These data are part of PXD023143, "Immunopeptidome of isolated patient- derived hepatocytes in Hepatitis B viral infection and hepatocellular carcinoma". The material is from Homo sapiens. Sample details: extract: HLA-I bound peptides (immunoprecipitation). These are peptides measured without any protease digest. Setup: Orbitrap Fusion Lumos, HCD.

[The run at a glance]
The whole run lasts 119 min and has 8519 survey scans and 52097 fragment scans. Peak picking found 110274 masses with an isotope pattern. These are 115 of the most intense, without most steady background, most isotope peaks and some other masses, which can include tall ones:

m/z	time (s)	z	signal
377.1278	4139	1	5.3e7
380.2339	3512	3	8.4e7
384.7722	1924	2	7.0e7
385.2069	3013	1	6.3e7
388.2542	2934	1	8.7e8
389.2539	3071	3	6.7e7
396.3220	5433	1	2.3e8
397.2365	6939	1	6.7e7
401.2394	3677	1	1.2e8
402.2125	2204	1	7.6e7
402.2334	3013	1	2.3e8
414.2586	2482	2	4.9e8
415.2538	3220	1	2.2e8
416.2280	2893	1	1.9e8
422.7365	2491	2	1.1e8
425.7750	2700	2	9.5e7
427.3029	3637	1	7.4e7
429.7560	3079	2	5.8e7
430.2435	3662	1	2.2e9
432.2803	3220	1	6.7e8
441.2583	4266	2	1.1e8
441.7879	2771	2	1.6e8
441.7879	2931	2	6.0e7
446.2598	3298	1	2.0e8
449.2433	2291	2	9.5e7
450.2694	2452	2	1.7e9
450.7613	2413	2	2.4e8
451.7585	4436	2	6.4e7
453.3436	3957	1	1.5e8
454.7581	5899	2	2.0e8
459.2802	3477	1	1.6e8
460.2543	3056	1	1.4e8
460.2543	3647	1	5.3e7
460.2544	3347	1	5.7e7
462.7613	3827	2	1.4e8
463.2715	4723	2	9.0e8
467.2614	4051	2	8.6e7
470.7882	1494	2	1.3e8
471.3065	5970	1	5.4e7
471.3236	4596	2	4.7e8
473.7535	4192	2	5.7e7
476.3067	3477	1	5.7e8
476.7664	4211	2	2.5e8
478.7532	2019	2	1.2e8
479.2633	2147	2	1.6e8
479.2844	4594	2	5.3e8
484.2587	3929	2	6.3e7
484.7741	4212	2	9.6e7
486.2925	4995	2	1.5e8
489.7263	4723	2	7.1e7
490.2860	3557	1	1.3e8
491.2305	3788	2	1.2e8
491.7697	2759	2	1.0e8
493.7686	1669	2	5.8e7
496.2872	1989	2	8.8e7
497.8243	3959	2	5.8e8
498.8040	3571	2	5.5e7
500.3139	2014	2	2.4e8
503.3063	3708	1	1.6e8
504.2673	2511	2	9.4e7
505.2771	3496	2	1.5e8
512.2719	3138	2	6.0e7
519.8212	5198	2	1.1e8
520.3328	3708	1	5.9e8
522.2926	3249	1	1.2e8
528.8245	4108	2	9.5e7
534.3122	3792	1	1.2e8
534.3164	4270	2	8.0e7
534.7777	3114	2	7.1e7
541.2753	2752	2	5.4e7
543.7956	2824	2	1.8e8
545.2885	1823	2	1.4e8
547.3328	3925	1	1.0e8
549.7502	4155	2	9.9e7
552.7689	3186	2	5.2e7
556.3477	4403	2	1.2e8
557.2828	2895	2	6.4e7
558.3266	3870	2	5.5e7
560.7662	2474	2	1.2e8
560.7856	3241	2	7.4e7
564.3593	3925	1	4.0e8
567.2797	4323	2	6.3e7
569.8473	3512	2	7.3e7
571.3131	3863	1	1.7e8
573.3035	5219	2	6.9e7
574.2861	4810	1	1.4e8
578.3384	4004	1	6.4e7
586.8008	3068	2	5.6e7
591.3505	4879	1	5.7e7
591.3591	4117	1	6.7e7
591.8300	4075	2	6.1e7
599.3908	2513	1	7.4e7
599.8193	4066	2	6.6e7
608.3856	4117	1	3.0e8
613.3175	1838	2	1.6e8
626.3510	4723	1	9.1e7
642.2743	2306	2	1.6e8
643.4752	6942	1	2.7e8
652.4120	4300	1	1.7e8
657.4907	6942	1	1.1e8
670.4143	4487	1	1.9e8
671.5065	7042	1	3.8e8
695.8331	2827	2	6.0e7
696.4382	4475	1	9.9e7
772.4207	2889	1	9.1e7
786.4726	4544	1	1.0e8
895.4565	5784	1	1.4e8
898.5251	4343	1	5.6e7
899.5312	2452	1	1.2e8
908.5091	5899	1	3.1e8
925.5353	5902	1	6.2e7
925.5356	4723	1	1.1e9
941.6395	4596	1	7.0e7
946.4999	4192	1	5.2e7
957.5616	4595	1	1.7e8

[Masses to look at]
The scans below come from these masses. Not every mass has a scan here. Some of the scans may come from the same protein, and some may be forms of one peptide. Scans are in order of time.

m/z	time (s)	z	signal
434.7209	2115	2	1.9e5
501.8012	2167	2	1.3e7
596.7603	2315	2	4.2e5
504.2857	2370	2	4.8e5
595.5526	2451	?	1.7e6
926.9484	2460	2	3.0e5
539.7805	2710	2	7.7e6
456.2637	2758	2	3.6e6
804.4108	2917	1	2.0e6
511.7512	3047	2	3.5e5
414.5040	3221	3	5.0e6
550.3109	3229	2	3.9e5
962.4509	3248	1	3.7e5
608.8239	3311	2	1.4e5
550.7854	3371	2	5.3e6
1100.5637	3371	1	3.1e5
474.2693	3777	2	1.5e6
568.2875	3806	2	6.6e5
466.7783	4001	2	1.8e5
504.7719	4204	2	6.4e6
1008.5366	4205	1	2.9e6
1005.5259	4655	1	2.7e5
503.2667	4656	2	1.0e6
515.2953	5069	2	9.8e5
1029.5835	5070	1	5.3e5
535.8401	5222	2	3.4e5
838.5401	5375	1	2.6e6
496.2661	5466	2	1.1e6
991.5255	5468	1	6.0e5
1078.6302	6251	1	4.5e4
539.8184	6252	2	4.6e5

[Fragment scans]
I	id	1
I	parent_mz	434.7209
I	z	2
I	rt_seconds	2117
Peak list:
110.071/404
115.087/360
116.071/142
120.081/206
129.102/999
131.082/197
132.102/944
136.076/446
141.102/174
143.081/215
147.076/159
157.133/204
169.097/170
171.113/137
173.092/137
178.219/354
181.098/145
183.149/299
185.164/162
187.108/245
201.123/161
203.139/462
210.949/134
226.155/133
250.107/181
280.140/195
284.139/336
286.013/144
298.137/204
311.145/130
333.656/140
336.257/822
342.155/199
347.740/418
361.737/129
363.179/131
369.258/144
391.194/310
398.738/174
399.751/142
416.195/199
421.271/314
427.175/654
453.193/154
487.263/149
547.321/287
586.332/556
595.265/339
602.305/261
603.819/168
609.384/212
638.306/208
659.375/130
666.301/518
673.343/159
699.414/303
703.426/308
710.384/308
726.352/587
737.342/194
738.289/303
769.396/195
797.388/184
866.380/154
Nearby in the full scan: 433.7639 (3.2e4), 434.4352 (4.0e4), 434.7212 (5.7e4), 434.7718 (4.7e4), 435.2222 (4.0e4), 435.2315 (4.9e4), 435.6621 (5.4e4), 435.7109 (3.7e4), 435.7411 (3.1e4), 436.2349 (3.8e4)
What each peak is: 132.102: y1, 203.139: y2, 726.352: y7, 797.388: y8, 143.081: b2, 280.140: b3, 427.175: b4, 595.265: b6, 298.137: b6^2, 666.301: b7, 333.656: b7^2, 737.342: b8, 363.179: b4-64, 602.305: b7-64, 673.343: b8-64, 115.087: a2, 638.306: a7, 453.193: AHM[+15.9949]P internal, 110.071: H immonium
Suggested sequence: AAHM[+15.9949]PAAAL [almost certain]
Protein: Cyclin-dependent kinase 2-associated protein 1 (CDK2AP1, O14519)

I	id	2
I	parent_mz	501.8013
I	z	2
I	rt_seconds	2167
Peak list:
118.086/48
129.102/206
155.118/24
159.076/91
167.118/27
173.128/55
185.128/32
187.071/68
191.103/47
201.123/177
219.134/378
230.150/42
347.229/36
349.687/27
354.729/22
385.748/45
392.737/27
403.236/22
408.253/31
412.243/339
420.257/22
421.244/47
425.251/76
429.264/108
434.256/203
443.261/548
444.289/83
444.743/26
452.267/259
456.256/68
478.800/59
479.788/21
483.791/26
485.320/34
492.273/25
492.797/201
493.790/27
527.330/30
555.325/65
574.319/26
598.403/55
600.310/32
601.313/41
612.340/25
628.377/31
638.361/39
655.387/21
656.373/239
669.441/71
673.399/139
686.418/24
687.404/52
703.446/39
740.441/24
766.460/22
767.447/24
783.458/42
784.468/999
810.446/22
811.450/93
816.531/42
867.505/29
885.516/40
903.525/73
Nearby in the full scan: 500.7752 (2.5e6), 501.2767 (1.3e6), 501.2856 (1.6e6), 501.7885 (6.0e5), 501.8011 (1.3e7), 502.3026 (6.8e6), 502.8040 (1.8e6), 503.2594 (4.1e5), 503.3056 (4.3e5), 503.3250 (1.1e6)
What each peak is: 118.086: y1, 219.134: y2, 347.229: y3, 703.446: y6, 816.531: y7, 444.289: y8^2, 187.071: b2, 456.256: b4, 555.325: b5, 656.373: b6, 784.468: b7, 392.737: b7^2, 885.516: b8, 443.261: b8^2, 201.123: y2-18, 686.418: y6-17, 638.361: b6-18, 766.460: b7-18, 767.447: b7-17, 867.505: b8-18, 434.256: b8-18^2, 159.076: a2, 527.330: a5, 628.377: a6, 492.797: p-18^2, 185.128: AI internal, 230.150: TK internal, 485.320: RVTK internal
Suggested sequence: DAIRVTKTV [almost certain]
Protein: WD repeat-containing protein 11 (WDR11, Q9BZH6)

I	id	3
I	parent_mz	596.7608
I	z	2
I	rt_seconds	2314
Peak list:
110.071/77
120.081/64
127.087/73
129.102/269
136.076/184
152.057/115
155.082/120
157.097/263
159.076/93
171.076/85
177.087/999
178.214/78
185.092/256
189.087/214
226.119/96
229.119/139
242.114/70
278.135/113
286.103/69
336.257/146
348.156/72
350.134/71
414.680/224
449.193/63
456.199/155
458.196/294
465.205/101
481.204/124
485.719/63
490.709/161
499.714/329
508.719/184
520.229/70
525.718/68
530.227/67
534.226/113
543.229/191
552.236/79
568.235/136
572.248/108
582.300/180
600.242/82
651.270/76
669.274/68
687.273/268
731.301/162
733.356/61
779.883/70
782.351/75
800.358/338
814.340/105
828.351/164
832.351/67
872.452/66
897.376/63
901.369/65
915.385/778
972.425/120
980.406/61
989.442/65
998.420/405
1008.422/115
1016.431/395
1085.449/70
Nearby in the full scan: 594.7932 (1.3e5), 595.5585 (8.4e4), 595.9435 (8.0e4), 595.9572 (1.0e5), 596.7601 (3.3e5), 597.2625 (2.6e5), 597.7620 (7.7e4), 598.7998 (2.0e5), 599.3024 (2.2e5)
What each peak is: 177.087: y2, 278.135: y3, 1008.422: y9, 185.092: b2, 348.156: b3, 572.248: b5, 687.273: b6, 800.358: b7, 915.385: b8, 458.196: b8^2, 1016.431: b9, 508.719: b9^2, 552.236: b10^2, 159.076: y2-18, 782.351: b7-18, 897.376: b8-18, 449.193: b8-18^2, 998.420: b9-18, 499.714: b9-18^2, 1085.449: b10-18, 543.229: b10-18^2, 157.097: a2, 171.076: TS-18 internal, 189.087: TS internal, 229.119: DL internal, 481.204: HDLD internal, 600.242: PYSHD internal, 110.071: H immonium, 136.076: Y immonium
Suggested sequence: SPYSHDLDTSA [almost certain]
Protein: 5'-3' exonuclease PLD3 (PLD3, Q8IV08)

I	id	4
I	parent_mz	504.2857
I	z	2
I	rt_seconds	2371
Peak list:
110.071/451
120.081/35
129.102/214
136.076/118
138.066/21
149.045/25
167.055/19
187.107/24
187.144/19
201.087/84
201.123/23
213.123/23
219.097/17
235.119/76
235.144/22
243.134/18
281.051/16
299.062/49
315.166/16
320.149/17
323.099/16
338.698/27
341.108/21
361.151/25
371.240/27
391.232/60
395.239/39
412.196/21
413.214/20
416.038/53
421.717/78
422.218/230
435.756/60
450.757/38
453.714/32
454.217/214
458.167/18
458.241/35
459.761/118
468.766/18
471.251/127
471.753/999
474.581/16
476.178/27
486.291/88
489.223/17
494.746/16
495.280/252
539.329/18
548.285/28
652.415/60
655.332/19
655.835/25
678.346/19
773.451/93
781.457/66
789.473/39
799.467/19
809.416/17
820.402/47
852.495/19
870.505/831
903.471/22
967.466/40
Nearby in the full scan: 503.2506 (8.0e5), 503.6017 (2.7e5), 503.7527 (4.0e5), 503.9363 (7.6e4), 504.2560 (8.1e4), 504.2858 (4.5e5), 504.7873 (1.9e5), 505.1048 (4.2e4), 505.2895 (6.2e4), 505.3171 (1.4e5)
What each peak is: 219.097: y2, 773.451: y7, 870.505: y8, 435.756: y8^2, 235.119: b2, 338.698: b6^2, 789.473: b7, 395.239: b7^2, 459.761: b8^2, 201.087: y2-18, 852.495: y8-18, 450.757: b8-18^2, 495.280: p-18^2, 243.134: IE internal, 371.240: RLT internal, 539.329: PARLT internal, 652.415: PARLTI internal, 110.071: H immonium
Suggested sequence: HPARLTIEA [almost certain]
Protein: Dystonin (DST, Q03001)

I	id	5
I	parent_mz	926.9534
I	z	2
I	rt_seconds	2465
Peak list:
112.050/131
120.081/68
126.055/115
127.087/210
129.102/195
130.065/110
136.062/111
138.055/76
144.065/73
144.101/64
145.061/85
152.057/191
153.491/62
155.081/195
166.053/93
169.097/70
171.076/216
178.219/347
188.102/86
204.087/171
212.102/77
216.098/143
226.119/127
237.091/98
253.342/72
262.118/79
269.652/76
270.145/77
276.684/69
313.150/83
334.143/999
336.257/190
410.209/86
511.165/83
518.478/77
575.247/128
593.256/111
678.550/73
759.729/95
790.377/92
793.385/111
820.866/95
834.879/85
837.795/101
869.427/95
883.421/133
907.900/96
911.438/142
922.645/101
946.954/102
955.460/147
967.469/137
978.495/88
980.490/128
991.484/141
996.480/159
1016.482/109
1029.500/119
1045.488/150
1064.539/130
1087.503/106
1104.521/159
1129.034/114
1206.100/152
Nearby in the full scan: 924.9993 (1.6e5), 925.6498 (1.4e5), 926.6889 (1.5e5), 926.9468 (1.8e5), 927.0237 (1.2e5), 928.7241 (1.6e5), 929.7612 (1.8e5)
What each peak is: -
Suggested sequence: none found

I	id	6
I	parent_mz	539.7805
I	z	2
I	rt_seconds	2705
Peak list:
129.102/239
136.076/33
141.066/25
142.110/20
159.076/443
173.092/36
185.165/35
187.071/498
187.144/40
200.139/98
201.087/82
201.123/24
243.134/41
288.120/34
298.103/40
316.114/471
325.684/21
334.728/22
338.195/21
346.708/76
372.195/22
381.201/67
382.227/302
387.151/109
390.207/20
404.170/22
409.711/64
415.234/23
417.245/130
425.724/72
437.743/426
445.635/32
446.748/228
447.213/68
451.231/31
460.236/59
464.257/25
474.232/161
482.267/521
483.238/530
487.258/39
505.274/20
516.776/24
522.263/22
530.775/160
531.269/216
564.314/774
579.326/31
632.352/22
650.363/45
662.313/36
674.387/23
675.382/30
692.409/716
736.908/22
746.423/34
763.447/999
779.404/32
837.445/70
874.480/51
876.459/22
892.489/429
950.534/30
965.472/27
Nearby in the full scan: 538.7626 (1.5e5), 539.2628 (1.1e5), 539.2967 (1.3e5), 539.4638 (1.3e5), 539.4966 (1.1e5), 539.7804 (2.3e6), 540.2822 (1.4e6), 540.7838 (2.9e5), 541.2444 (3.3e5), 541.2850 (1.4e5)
What each peak is: 417.245: y3, 564.314: y4, 692.409: y5, 346.708: y5^2, 763.447: y6, 382.227: y6^2, 892.489: y7, 446.748: y7^2, 482.267: y8^2, 187.071: b2, 316.114: b3, 387.151: b4, 662.313: b6, 409.711: b7^2, 474.232: b8^2, 243.134: y2-18, 675.382: y5-17, 338.195: y5-17^2, 746.423: y6-17, 874.480: y7-18, 437.743: y7-18^2, 298.103: b3-18, 159.076: a2, 288.120: a3, 530.775: p-18^2, 531.269: p-17^2, 173.092: AE-28 internal, 200.139: AK internal, 201.087: AE internal
Suggested sequence: DAEAKFREI [almost certain]
Protein: DnaJ homolog subfamily B member 9 (DNAJB9, Q9UBS3)

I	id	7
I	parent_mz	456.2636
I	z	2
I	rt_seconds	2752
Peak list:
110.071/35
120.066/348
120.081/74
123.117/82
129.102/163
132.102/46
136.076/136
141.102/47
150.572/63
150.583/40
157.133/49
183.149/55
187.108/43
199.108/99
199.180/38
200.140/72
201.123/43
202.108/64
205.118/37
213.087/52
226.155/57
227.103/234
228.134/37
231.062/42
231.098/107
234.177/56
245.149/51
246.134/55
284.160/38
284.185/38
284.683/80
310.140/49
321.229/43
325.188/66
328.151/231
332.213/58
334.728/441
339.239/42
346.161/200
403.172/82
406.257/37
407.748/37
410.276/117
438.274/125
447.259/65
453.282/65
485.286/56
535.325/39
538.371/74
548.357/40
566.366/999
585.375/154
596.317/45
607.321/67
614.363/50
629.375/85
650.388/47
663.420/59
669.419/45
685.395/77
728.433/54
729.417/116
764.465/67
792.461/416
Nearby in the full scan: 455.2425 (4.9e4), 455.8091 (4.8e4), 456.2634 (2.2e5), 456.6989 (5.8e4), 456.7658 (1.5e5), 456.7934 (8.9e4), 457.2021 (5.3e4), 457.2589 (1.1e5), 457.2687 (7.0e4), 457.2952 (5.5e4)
What each peak is: 120.066: y1, 346.161: y3, 226.155: b2, 339.239: b3, 453.282: b5, 566.366: b6, 663.420: b7, 332.213: b7^2, 792.461: b8, 231.098: y2-18, 328.151: y3-18, 321.229: b3-18, 548.357: b6-18, 538.371: a6, 764.465: a8, 447.259: p-18^2, 199.108: PE-28 internal, 227.103: PE internal, 228.134: LGG internal, 325.188: PLGG internal, 438.274: PLGGL internal, 535.325: PLGGLP internal
Suggested sequence: KPLGGLPET [almost certain]
Protein: Dystonin (DST, Q03001)

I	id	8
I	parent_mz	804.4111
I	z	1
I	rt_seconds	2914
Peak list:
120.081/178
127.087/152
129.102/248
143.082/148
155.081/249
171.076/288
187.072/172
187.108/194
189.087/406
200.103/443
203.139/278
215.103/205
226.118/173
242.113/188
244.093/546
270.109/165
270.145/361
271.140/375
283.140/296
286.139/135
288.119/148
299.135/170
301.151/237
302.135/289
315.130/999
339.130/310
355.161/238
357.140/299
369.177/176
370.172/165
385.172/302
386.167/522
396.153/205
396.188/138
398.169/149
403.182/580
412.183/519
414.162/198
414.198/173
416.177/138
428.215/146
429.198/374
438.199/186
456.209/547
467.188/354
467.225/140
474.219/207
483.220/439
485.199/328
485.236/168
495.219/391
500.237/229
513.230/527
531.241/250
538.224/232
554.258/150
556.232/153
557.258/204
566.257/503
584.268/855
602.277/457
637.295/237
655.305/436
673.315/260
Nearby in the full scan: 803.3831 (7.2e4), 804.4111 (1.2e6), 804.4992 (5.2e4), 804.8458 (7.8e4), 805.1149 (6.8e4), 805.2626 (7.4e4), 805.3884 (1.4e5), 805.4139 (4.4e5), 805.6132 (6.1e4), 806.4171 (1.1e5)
What each peak is: 203.139: y2, 189.087: b2, 403.182: b4, 474.219: b5, 531.241: b6, 602.277: b7, 673.315: b8, 385.172: b4-18, 456.209: b5-18, 513.230: b6-18, 584.268: b7-18, 655.305: b8-18, 200.103: AGA internal, 244.093: DAG internal, 271.140: AGAA internal, 286.139: VDA internal, 302.135: SVD internal, 315.130: DAGA internal
Suggested sequence: TSVDAGAAL [almost certain]
Protein: Macrophage-expressed gene 1 protein (MPEG1, Q2M385)

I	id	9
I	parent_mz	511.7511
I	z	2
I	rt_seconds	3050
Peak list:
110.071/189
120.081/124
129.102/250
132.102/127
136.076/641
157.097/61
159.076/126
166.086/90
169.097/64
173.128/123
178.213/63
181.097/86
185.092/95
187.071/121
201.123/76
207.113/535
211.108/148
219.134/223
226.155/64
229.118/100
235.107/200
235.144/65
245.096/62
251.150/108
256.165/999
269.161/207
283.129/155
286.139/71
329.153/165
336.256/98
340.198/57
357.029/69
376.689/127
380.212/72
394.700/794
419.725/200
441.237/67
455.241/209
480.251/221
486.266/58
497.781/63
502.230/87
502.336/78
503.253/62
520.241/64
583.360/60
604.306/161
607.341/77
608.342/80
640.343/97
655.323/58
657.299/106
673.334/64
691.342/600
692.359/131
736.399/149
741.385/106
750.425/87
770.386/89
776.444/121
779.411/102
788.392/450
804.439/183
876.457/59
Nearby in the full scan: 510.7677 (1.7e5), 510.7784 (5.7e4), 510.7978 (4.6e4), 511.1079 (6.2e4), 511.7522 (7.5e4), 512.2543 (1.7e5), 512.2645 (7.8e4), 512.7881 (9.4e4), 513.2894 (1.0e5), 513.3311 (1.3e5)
What each peak is: 132.102: y1, 269.161: y2, 340.198: y3, 604.306: y5, 691.342: y6, 788.392: y7, 394.700: y7^2, 235.107: b2, 520.241: b5, 251.150: y2-18, 673.334: y6-18, 770.386: y7-18, 502.230: b5-18, 207.113: a2, 157.097: PS-28 internal, 169.097: AP internal, 185.092: PS internal, 286.139: PST internal, 657.299: PSTYAH internal, 110.071: H immonium, 136.076: Y immonium
Suggested sequence: YAPSTYAHL [almost certain]
Protein: Lipolysis-stimulated lipoprotein receptor (LSR, Q86X29)

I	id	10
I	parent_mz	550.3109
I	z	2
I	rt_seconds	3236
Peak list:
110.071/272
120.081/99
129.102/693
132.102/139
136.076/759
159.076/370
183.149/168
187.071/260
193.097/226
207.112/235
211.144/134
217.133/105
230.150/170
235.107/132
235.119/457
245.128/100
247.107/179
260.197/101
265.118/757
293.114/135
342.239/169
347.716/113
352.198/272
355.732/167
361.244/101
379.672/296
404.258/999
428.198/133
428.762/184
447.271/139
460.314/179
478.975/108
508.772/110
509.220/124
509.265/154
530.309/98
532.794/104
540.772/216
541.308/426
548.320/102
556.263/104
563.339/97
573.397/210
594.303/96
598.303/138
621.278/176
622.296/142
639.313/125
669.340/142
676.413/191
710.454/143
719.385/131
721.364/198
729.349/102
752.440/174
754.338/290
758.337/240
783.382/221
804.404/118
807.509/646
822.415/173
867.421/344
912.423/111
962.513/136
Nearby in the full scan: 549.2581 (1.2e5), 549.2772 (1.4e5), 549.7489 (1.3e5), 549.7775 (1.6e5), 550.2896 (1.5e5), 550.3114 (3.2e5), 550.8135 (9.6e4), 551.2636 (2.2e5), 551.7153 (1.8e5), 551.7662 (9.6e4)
What each peak is: 132.102: y1, 260.197: y2, 361.244: y3, 460.314: y4, 573.397: y5, 710.454: y6, 355.732: y6^2, 807.509: y7, 404.258: y7^2, 293.114: b2, 509.220: b4-18, 622.296: b5-18, 721.364: b6-18, 822.415: b7-18, 265.118: a2, 541.308: p-18^2, 230.150: TK internal, 235.119: PH internal, 447.271: PHIV internal, 548.320: PHIVT internal, 676.413: PHIVTK internal, 110.071: H immonium, 136.076: Y immonium
Suggested sequence: EYPHIVTKL [almost certain]
Protein: Arylsulfatase B (ARSB, P15848)
Another precursor seems to contribute: DAENAM[+15.9949]RYI/2 at m/z 549.75, with 187.071: b2, 598.303: y4, 669.340: y5, 783.382: y6, 912.423: y7

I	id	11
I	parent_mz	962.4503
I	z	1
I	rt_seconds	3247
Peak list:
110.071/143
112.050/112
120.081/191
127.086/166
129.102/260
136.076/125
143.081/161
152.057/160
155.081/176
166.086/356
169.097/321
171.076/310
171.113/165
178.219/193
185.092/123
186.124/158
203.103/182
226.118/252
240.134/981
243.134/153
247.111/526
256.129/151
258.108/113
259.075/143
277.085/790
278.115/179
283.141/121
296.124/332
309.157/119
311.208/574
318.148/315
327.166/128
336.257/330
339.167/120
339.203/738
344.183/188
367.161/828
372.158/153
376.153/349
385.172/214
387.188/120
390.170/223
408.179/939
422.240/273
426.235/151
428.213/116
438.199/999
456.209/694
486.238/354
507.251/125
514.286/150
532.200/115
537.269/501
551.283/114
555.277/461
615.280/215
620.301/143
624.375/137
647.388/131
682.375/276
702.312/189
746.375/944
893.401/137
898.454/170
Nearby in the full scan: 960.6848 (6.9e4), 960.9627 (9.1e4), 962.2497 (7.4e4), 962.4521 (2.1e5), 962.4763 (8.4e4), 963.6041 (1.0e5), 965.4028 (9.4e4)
What each peak is: 408.179: y3, 507.251: y4, 746.375: y7, 385.172: b4, 456.209: b5, 555.277: b6, 702.312: b7, 243.134: y2-18, 344.183: y3-64, 390.170: y3-18, 514.286: y5-64, 682.375: y7-64, 367.161: b4-18, 438.199: b5-18, 537.269: b6-18, 428.213: a5, 898.454: p-64, 240.134: PAA internal, 256.129: SPA internal, 318.148: AVM[+15.9949] internal, 327.166: SPAA internal, 339.203: PAAV internal, 376.153: VM[+15.9949]E internal, 486.238: PAAVM[+15.9949] internal, 615.280: PAAVM[+15.9949]E internal
Suggested sequence: ESPAAVM[+15.9949]EL [highly likely]
Protein: Fucose mutarotase (FUOM, A2VDF0)

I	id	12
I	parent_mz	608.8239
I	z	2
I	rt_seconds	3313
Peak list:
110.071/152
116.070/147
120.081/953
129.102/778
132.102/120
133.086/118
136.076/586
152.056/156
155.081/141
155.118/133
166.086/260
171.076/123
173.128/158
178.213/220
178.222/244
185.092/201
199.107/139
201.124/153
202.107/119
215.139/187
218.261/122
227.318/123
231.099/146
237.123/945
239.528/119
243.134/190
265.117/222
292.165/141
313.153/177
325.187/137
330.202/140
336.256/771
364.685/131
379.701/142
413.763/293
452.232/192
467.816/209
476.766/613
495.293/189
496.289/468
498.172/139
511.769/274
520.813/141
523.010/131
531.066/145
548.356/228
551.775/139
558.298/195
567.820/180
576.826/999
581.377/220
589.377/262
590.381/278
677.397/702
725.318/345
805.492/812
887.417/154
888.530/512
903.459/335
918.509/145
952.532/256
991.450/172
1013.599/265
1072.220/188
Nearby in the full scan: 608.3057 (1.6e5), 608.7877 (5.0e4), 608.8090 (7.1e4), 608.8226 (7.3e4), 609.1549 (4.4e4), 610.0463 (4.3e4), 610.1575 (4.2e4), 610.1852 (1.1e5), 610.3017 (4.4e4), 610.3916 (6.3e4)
What each peak is: 166.086: y1, 548.356: y4, 677.397: y5, 805.492: y6, 952.532: y7, 476.766: y7^2, 558.298: y8^2, 265.117: b2, 888.530: y7-64, 237.123: a2, 576.826: p-64^2, 120.081: F immonium, 136.076: Y immonium
Suggested sequence: TYM[+15.9949]KEILRF [almost certain]
Protein: Sialin (SLC17A5, Q9NRA2)

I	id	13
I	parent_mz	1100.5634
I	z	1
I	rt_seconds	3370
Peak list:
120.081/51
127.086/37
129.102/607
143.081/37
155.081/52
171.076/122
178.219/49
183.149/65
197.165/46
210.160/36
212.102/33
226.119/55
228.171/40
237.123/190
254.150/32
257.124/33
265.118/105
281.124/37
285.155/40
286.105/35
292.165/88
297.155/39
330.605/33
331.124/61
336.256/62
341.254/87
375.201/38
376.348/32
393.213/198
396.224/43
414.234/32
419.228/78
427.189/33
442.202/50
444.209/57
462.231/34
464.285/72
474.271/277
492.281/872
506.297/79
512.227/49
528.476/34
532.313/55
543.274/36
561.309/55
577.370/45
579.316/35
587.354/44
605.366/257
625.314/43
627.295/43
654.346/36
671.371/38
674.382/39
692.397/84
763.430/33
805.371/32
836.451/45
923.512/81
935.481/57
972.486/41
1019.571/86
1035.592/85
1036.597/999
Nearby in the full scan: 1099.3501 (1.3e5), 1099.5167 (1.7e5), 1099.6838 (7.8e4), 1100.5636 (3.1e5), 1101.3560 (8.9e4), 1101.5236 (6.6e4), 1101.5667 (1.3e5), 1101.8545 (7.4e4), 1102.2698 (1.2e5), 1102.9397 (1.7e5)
What each peak is: 836.451: y7, 265.118: b2, 393.213: b3, 492.281: b4, 605.366: b5, 692.397: b6, 935.481: b8, 474.271: b4-18, 587.354: b5-18, 674.382: b6-18, 237.123: a2, 464.285: a4, 577.370: a5, 331.124: SNE internal, 341.254: KVI internal, 414.234: VISN internal, 444.209: ISNE internal, 120.081: F immonium
Suggested sequence: TYKVISNEF [almost certain]
Protein: Ubiquitin-protein ligase E3A (UBE3A, Q05086)

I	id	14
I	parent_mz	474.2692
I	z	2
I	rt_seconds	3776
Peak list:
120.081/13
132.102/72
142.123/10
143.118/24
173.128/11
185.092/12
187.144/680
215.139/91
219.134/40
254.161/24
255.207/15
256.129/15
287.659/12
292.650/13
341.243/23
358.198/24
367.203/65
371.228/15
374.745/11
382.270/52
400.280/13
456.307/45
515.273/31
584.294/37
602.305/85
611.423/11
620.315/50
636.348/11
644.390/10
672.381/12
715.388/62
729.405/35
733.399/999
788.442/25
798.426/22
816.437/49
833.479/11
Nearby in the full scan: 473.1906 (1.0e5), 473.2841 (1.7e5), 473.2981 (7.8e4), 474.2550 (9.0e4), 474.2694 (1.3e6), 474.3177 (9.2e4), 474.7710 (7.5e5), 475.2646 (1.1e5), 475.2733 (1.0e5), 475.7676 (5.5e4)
What each peak is: 132.102: y1, 219.134: y2, 636.348: y6, 733.399: y7, 367.203: y7^2, 215.139: b2, 672.381: b6, 729.405: b7, 816.437: b8, 715.388: y7-18, 358.198: y7-18^2, 798.426: b8-18, 187.144: a2, 644.390: a6, 788.442: a8, 254.161: PR internal, 515.273: PRGFG internal, 602.305: PRGFGS internal, 120.081: F immonium
Suggested sequence: TLPRGFGSL [highly likely]
Protein: Ras suppressor protein 1 (RSU1, Q15404)

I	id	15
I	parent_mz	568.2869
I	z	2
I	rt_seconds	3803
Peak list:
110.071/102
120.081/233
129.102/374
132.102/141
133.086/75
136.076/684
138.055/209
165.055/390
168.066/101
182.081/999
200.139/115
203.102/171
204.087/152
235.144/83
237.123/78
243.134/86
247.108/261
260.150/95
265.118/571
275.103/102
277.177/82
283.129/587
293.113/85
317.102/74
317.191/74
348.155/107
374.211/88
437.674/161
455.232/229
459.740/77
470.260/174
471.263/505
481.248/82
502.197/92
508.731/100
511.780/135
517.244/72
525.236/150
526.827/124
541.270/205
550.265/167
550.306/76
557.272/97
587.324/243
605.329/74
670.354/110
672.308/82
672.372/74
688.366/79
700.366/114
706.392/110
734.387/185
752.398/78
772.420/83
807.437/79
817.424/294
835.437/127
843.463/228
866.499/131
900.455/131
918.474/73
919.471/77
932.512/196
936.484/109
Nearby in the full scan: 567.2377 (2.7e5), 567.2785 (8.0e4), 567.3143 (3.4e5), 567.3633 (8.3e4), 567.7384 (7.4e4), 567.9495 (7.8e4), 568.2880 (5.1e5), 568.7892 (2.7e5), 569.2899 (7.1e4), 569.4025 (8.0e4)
What each peak is: 182.081: y1, 283.129: y2, 772.420: y6, 843.463: y7, 293.113: b2, 605.329: b5, 752.398: b6, 275.103: b2-18, 587.324: b5-18, 734.387: b6-18, 835.437: b7-18, 936.484: b8-18, 265.118: a2, 120.081: F immonium, 136.076: Y immonium
Suggested sequence: EYAKIFTTY [almost certain]
Protein: Lysophosphatidylcholine acyltransferase 2 (LPCAT2, Q7L5N7)

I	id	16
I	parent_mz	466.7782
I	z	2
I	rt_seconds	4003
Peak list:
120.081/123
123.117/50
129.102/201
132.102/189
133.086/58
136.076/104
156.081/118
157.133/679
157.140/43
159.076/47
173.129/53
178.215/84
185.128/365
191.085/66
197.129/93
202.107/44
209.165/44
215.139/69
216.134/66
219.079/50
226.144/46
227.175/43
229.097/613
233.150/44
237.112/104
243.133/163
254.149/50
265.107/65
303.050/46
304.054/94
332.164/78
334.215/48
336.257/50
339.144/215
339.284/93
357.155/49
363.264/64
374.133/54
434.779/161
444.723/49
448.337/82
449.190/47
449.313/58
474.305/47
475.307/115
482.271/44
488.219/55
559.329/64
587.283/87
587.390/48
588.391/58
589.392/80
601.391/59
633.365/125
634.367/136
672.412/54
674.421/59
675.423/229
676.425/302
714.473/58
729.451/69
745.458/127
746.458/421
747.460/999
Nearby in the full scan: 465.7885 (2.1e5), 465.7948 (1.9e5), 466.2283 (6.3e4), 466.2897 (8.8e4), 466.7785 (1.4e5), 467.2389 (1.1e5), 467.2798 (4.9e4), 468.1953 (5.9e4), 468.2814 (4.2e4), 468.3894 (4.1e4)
What each peak is: 132.102: y1, 601.391: y5, 714.473: y6, 219.079: b2, 332.164: b3, 559.329: b5, 672.412: b6, 243.133: y2-18, 191.085: a2, 434.779: p-64^2
Suggested sequence: M[+15.9949]AIKVLEI [highly likely]
Protein: Dystonin (DST, Q03001)
Another precursor seems to contribute: ALASLIRSV/2 at m/z 465.29, with 185.128: b2, 474.305: y4, 587.390: y5, 674.421: y6, 745.458: y7

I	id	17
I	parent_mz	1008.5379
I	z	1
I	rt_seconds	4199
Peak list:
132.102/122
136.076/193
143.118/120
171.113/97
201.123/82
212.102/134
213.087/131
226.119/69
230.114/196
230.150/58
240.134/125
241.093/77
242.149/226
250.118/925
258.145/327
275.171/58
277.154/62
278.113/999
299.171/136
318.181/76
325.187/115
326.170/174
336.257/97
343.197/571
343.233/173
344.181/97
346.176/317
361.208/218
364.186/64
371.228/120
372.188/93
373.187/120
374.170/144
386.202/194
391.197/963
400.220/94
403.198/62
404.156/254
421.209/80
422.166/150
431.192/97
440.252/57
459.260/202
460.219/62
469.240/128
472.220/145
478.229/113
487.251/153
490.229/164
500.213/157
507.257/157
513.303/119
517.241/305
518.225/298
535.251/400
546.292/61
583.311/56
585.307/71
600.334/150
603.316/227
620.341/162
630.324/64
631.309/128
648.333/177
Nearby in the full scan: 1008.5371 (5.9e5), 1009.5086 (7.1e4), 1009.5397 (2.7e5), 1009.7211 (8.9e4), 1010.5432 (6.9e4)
What each peak is: 132.102: y1, 361.208: y3, 278.113: b2, 391.197: b3, 478.229: b4, 535.251: b5, 648.333: b6, 343.197: y3-18, 513.303: y5-18, 600.334: y6-18, 460.219: b4-18, 517.241: b5-18, 518.225: b5-17, 630.324: b6-18, 631.309: b6-17, 250.118: a2, 507.257: a5, 620.341: a6, 143.118: GI-28 internal, 171.113: GI internal, 201.123: IS internal, 212.102: QT-18 internal, 230.114: QT internal, 240.134: ISG-18 internal, 242.149: IQ internal, 258.145: ISG internal, 277.154: YI internal, 299.171: GIQ internal, 346.176: YIS-18 internal, 364.186: YIS internal, 371.228: ISGI internal, 386.202: SGIQ internal, 400.220: GIQT internal, 421.209: YISG internal, 136.076: Y immonium
Suggested sequence: NYISGIQTI [almost certain]
Protein: Splicing factor 3B subunit 3 (SF3B3, Q15393)

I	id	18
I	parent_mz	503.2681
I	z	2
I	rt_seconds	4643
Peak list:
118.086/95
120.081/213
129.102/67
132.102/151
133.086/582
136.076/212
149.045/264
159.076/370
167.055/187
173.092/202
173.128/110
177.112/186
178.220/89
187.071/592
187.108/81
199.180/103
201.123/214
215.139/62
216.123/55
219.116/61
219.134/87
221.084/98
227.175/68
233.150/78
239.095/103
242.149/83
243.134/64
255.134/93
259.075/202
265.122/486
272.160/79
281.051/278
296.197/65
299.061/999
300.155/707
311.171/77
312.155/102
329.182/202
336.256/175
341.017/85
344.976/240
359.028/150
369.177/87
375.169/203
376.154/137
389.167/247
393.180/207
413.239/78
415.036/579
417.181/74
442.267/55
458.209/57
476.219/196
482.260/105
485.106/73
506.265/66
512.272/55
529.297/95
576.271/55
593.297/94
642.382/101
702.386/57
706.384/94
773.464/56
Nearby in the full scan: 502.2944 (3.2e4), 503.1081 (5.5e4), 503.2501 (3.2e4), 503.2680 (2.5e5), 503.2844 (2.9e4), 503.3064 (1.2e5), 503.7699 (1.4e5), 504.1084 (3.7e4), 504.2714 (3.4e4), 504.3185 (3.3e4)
What each peak is: 118.086: y1, 265.122: y2, 393.180: y3, 506.265: y4, 593.297: y5, 706.384: y6, 187.071: b2, 300.155: b3, 413.239: b4, 201.123: y2-64, 329.182: y3-64, 375.169: y3-18, 376.154: y3-17, 442.267: y4-64, 529.297: y5-64, 576.271: y5-17, 642.382: y6-64, 482.260: b5-18, 159.076: a2, 272.160: a3, 476.219: SLQM[+15.9949] internal
Suggested sequence: DALISLQM[+15.9949]V [almost certain]
Protein: Nck-associated protein 1 (NCKAP1, Q9Y2A7)

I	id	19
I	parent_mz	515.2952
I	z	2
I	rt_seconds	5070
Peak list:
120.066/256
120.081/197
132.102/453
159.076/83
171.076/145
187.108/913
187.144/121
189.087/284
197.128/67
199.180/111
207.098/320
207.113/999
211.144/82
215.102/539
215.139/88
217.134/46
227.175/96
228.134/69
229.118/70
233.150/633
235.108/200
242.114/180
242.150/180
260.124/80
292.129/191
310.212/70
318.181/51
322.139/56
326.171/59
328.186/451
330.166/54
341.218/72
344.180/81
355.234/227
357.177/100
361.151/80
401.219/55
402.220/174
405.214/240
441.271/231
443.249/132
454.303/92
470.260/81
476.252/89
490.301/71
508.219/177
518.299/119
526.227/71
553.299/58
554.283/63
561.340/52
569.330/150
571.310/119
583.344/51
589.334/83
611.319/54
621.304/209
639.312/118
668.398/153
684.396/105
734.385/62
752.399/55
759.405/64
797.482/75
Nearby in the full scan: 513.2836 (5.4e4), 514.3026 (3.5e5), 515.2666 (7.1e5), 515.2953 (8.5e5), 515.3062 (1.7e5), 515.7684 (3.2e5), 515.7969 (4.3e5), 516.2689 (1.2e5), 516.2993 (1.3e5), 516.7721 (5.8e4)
What each peak is: 132.102: y1, 233.150: y2, 215.102: b2, 328.186: b3, 441.271: b4, 569.330: b5, 668.398: b6, 215.139: y2-18, 344.180: y3-18, 443.249: y4-18, 571.310: y5-18, 684.396: y6-18, 797.482: y7-18, 187.108: a2, 330.166: VET internal, 341.218: LQV internal, 355.234: LLQ internal, 357.177: QVE internal, 454.303: VLLQ internal, 470.260: LQVE internal
Suggested sequence: DVLLQVETI [almost certain]
Protein: Dystonin (DST, Q03001)

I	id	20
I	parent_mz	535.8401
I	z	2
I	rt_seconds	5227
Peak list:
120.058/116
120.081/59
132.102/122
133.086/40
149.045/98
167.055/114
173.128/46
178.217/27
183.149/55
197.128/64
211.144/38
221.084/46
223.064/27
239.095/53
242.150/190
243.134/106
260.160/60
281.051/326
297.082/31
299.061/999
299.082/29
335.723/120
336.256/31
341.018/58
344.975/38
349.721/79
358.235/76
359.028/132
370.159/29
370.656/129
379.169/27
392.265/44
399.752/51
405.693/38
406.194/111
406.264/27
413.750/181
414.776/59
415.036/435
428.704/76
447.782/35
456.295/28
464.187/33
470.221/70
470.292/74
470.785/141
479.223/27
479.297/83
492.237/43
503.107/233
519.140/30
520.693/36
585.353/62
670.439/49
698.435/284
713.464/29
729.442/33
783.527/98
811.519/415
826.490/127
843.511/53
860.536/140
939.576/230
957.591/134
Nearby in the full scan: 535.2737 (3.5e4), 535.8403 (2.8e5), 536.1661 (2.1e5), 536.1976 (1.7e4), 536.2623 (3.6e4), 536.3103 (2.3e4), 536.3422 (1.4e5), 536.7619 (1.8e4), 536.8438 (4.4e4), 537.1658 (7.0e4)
What each peak is: 132.102: y1, 260.160: y2, 713.464: y6, 860.536: y7, 957.591: y8, 479.297: y8^2, 211.144: b2, 585.353: b5, 698.435: b6, 349.721: b6^2, 811.519: b7, 406.264: b7^2, 939.576: b8, 470.292: b8^2, 242.150: y2-18, 243.134: y2-17, 843.511: y7-17, 470.785: y8-17^2, 183.149: a2, 670.439: a6, 783.527: a7, 120.081: F immonium
Suggested sequence: LPFRALLQI [almost certain]
Protein: E3 ubiquitin-protein ligase MGRN1 (MGRN1, O60291) (or a close relative)

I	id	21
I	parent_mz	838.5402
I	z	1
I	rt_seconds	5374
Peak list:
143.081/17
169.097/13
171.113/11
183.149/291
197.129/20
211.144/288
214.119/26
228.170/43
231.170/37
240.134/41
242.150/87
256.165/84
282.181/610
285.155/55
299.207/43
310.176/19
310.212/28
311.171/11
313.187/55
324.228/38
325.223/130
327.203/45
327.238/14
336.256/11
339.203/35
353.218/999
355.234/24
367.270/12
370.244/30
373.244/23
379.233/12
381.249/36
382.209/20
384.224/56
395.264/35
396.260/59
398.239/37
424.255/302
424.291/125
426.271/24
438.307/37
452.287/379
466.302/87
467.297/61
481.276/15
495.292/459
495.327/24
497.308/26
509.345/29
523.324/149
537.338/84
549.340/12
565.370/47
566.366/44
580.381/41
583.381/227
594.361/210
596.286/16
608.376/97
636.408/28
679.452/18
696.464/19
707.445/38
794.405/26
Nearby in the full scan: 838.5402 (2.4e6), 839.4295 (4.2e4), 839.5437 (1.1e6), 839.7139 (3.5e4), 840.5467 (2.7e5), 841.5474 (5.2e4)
What each peak is: 373.244: y3, 583.381: y5, 696.464: y6, 143.081: b2, 256.165: b3, 353.218: b4, 466.302: b5, 594.361: b6, 707.445: b7, 355.234: y3-18, 228.170: a3, 325.223: a4, 438.307: a5, 566.366: a6, 679.452: a7, 282.181: ALP internal, 324.228: LPL internal, 339.203: PLQ internal, 395.264: ALPL internal, 452.287: LPLQ internal
Suggested sequence: AALPLQLL [about even]; AAIPIAAVL [less likely]

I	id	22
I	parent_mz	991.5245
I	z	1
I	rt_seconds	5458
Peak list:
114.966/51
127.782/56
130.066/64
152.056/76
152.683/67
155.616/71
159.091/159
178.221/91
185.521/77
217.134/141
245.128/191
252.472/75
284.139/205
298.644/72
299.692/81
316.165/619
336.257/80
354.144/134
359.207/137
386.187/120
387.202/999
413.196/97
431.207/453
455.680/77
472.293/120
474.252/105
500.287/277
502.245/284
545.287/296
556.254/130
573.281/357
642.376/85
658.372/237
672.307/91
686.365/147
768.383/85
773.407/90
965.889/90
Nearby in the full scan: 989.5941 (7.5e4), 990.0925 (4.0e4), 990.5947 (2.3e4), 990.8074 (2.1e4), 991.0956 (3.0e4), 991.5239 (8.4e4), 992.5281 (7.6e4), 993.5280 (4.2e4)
What each peak is: 284.139: b2, 431.207: b3, 502.245: b4, 573.281: b5, 686.365: b6, 474.252: a4, 545.287: a5, 658.372: a6, 316.165: PFA internal, 387.202: PFAA internal, 500.287: PFAAI internal, 159.091: W immonium
Suggested sequence: WPFAAISTV [almost certain]
Protein: Lysophosphatidylcholine acyltransferase 2 (LPCAT2, Q7L5N7)

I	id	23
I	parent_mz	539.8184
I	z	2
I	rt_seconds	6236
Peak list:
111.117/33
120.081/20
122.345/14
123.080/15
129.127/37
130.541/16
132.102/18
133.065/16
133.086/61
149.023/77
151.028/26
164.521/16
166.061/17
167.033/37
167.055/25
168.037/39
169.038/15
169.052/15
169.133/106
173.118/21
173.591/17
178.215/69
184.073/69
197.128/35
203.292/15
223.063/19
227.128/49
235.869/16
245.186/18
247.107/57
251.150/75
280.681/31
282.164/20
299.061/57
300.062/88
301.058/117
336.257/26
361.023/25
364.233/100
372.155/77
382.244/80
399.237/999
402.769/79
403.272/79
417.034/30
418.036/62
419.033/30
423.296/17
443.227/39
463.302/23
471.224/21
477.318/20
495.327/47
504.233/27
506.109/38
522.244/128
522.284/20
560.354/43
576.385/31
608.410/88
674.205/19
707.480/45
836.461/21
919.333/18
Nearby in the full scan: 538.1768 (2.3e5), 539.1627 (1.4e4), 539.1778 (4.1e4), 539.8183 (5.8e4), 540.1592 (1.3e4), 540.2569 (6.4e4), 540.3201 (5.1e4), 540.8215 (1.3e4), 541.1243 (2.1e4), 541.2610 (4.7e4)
What each peak is: 132.102: y1, 245.186: y2, 382.244: y3, 495.327: y4, 608.410: y5, 707.480: y6, 402.769: y7^2, 372.155: b3, 471.224: b4, 364.233: y3-18, 477.318: y4-18, 247.107: a2, 443.227: a4, 403.272: y7^2 13C
Suggested sequence: [-17.0265]-QYPVIIHLI [highly likely]
Protein: Very long chain fatty acid elongase 1 (ELOVL1, Q9BW60)

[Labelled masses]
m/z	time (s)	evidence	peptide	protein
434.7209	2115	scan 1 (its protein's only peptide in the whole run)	AAHM[+15.9949]PAAAL	CDK2AP1 (rests on one peptide)
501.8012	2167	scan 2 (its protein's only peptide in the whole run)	DAIRVTKTV	WDR11 (rests on one peptide)
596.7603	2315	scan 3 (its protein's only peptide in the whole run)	SPYSHDLDTSA	PLD3 (rests on one peptide)
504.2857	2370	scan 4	HPARLTIEA	DST
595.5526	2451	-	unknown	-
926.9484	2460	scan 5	unknown	-
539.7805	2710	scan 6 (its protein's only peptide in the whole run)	DAEAKFREI	DNAJB9 (rests on one peptide)
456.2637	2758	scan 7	KPLGGLPET	DST
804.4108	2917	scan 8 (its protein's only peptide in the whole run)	TSVDAGAAL	MPEG1 (rests on one peptide)
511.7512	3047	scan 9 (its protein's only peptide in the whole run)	YAPSTYAHL	LSR (rests on one peptide)
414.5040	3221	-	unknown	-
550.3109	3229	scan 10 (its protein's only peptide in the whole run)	EYPHIVTKL	ARSB (rests on one peptide)
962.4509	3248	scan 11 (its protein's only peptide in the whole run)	ESPAAVM[+15.9949]EL	FUOM (rests on one peptide)
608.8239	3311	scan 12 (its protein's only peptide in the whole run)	TYM[+15.9949]KEILRF	SLC17A5 (rests on one peptide)
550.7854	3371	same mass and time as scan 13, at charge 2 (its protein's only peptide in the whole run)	TYKVISNEF	UBE3A (rests on one peptide)
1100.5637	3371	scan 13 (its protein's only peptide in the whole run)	TYKVISNEF	UBE3A (rests on one peptide)
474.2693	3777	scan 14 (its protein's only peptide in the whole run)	TLPRGFGSL	RSU1 (rests on one peptide)
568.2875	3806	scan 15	EYAKIFTTY	LPCAT2
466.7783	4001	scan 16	M[+15.9949]AIKVLEI	DST
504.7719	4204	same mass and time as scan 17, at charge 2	NYISGIQTI	SF3B3
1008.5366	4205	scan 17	NYISGIQTI	SF3B3
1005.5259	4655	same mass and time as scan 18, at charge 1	DALISLQM[+15.9949]V	NCKAP1
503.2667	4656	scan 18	DALISLQM[+15.9949]V	NCKAP1
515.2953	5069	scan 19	DVLLQVETI	DST
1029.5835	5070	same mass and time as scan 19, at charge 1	DVLLQVETI	DST
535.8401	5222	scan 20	LPFRALLQI	MGRN1 (or a close relative)
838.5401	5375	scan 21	AALPLQLL (uncertain)	-
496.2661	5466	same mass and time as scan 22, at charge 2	WPFAAISTV	LPCAT2
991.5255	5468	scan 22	WPFAAISTV	LPCAT2
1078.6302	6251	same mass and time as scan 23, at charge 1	[-17.0265]-QYPVIIHLI	ELOVL1
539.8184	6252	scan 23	[-17.0265]-QYPVIIHLI	ELOVL1

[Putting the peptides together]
- Scans 4, 7, 16 and 19: 4 peptides of Dystonin (DST, Q03001). These scans cover residues 770-778, 1657-1664, 5140-5148 and 6513-6521 of its 7570 residues.
- Scans 15 and 22: 2 peptides of Lysophosphatidylcholine acyltransferase 2 (LPCAT2, Q7L5N7). These scans cover residues 81-89 and 495-503 of its 544 residues.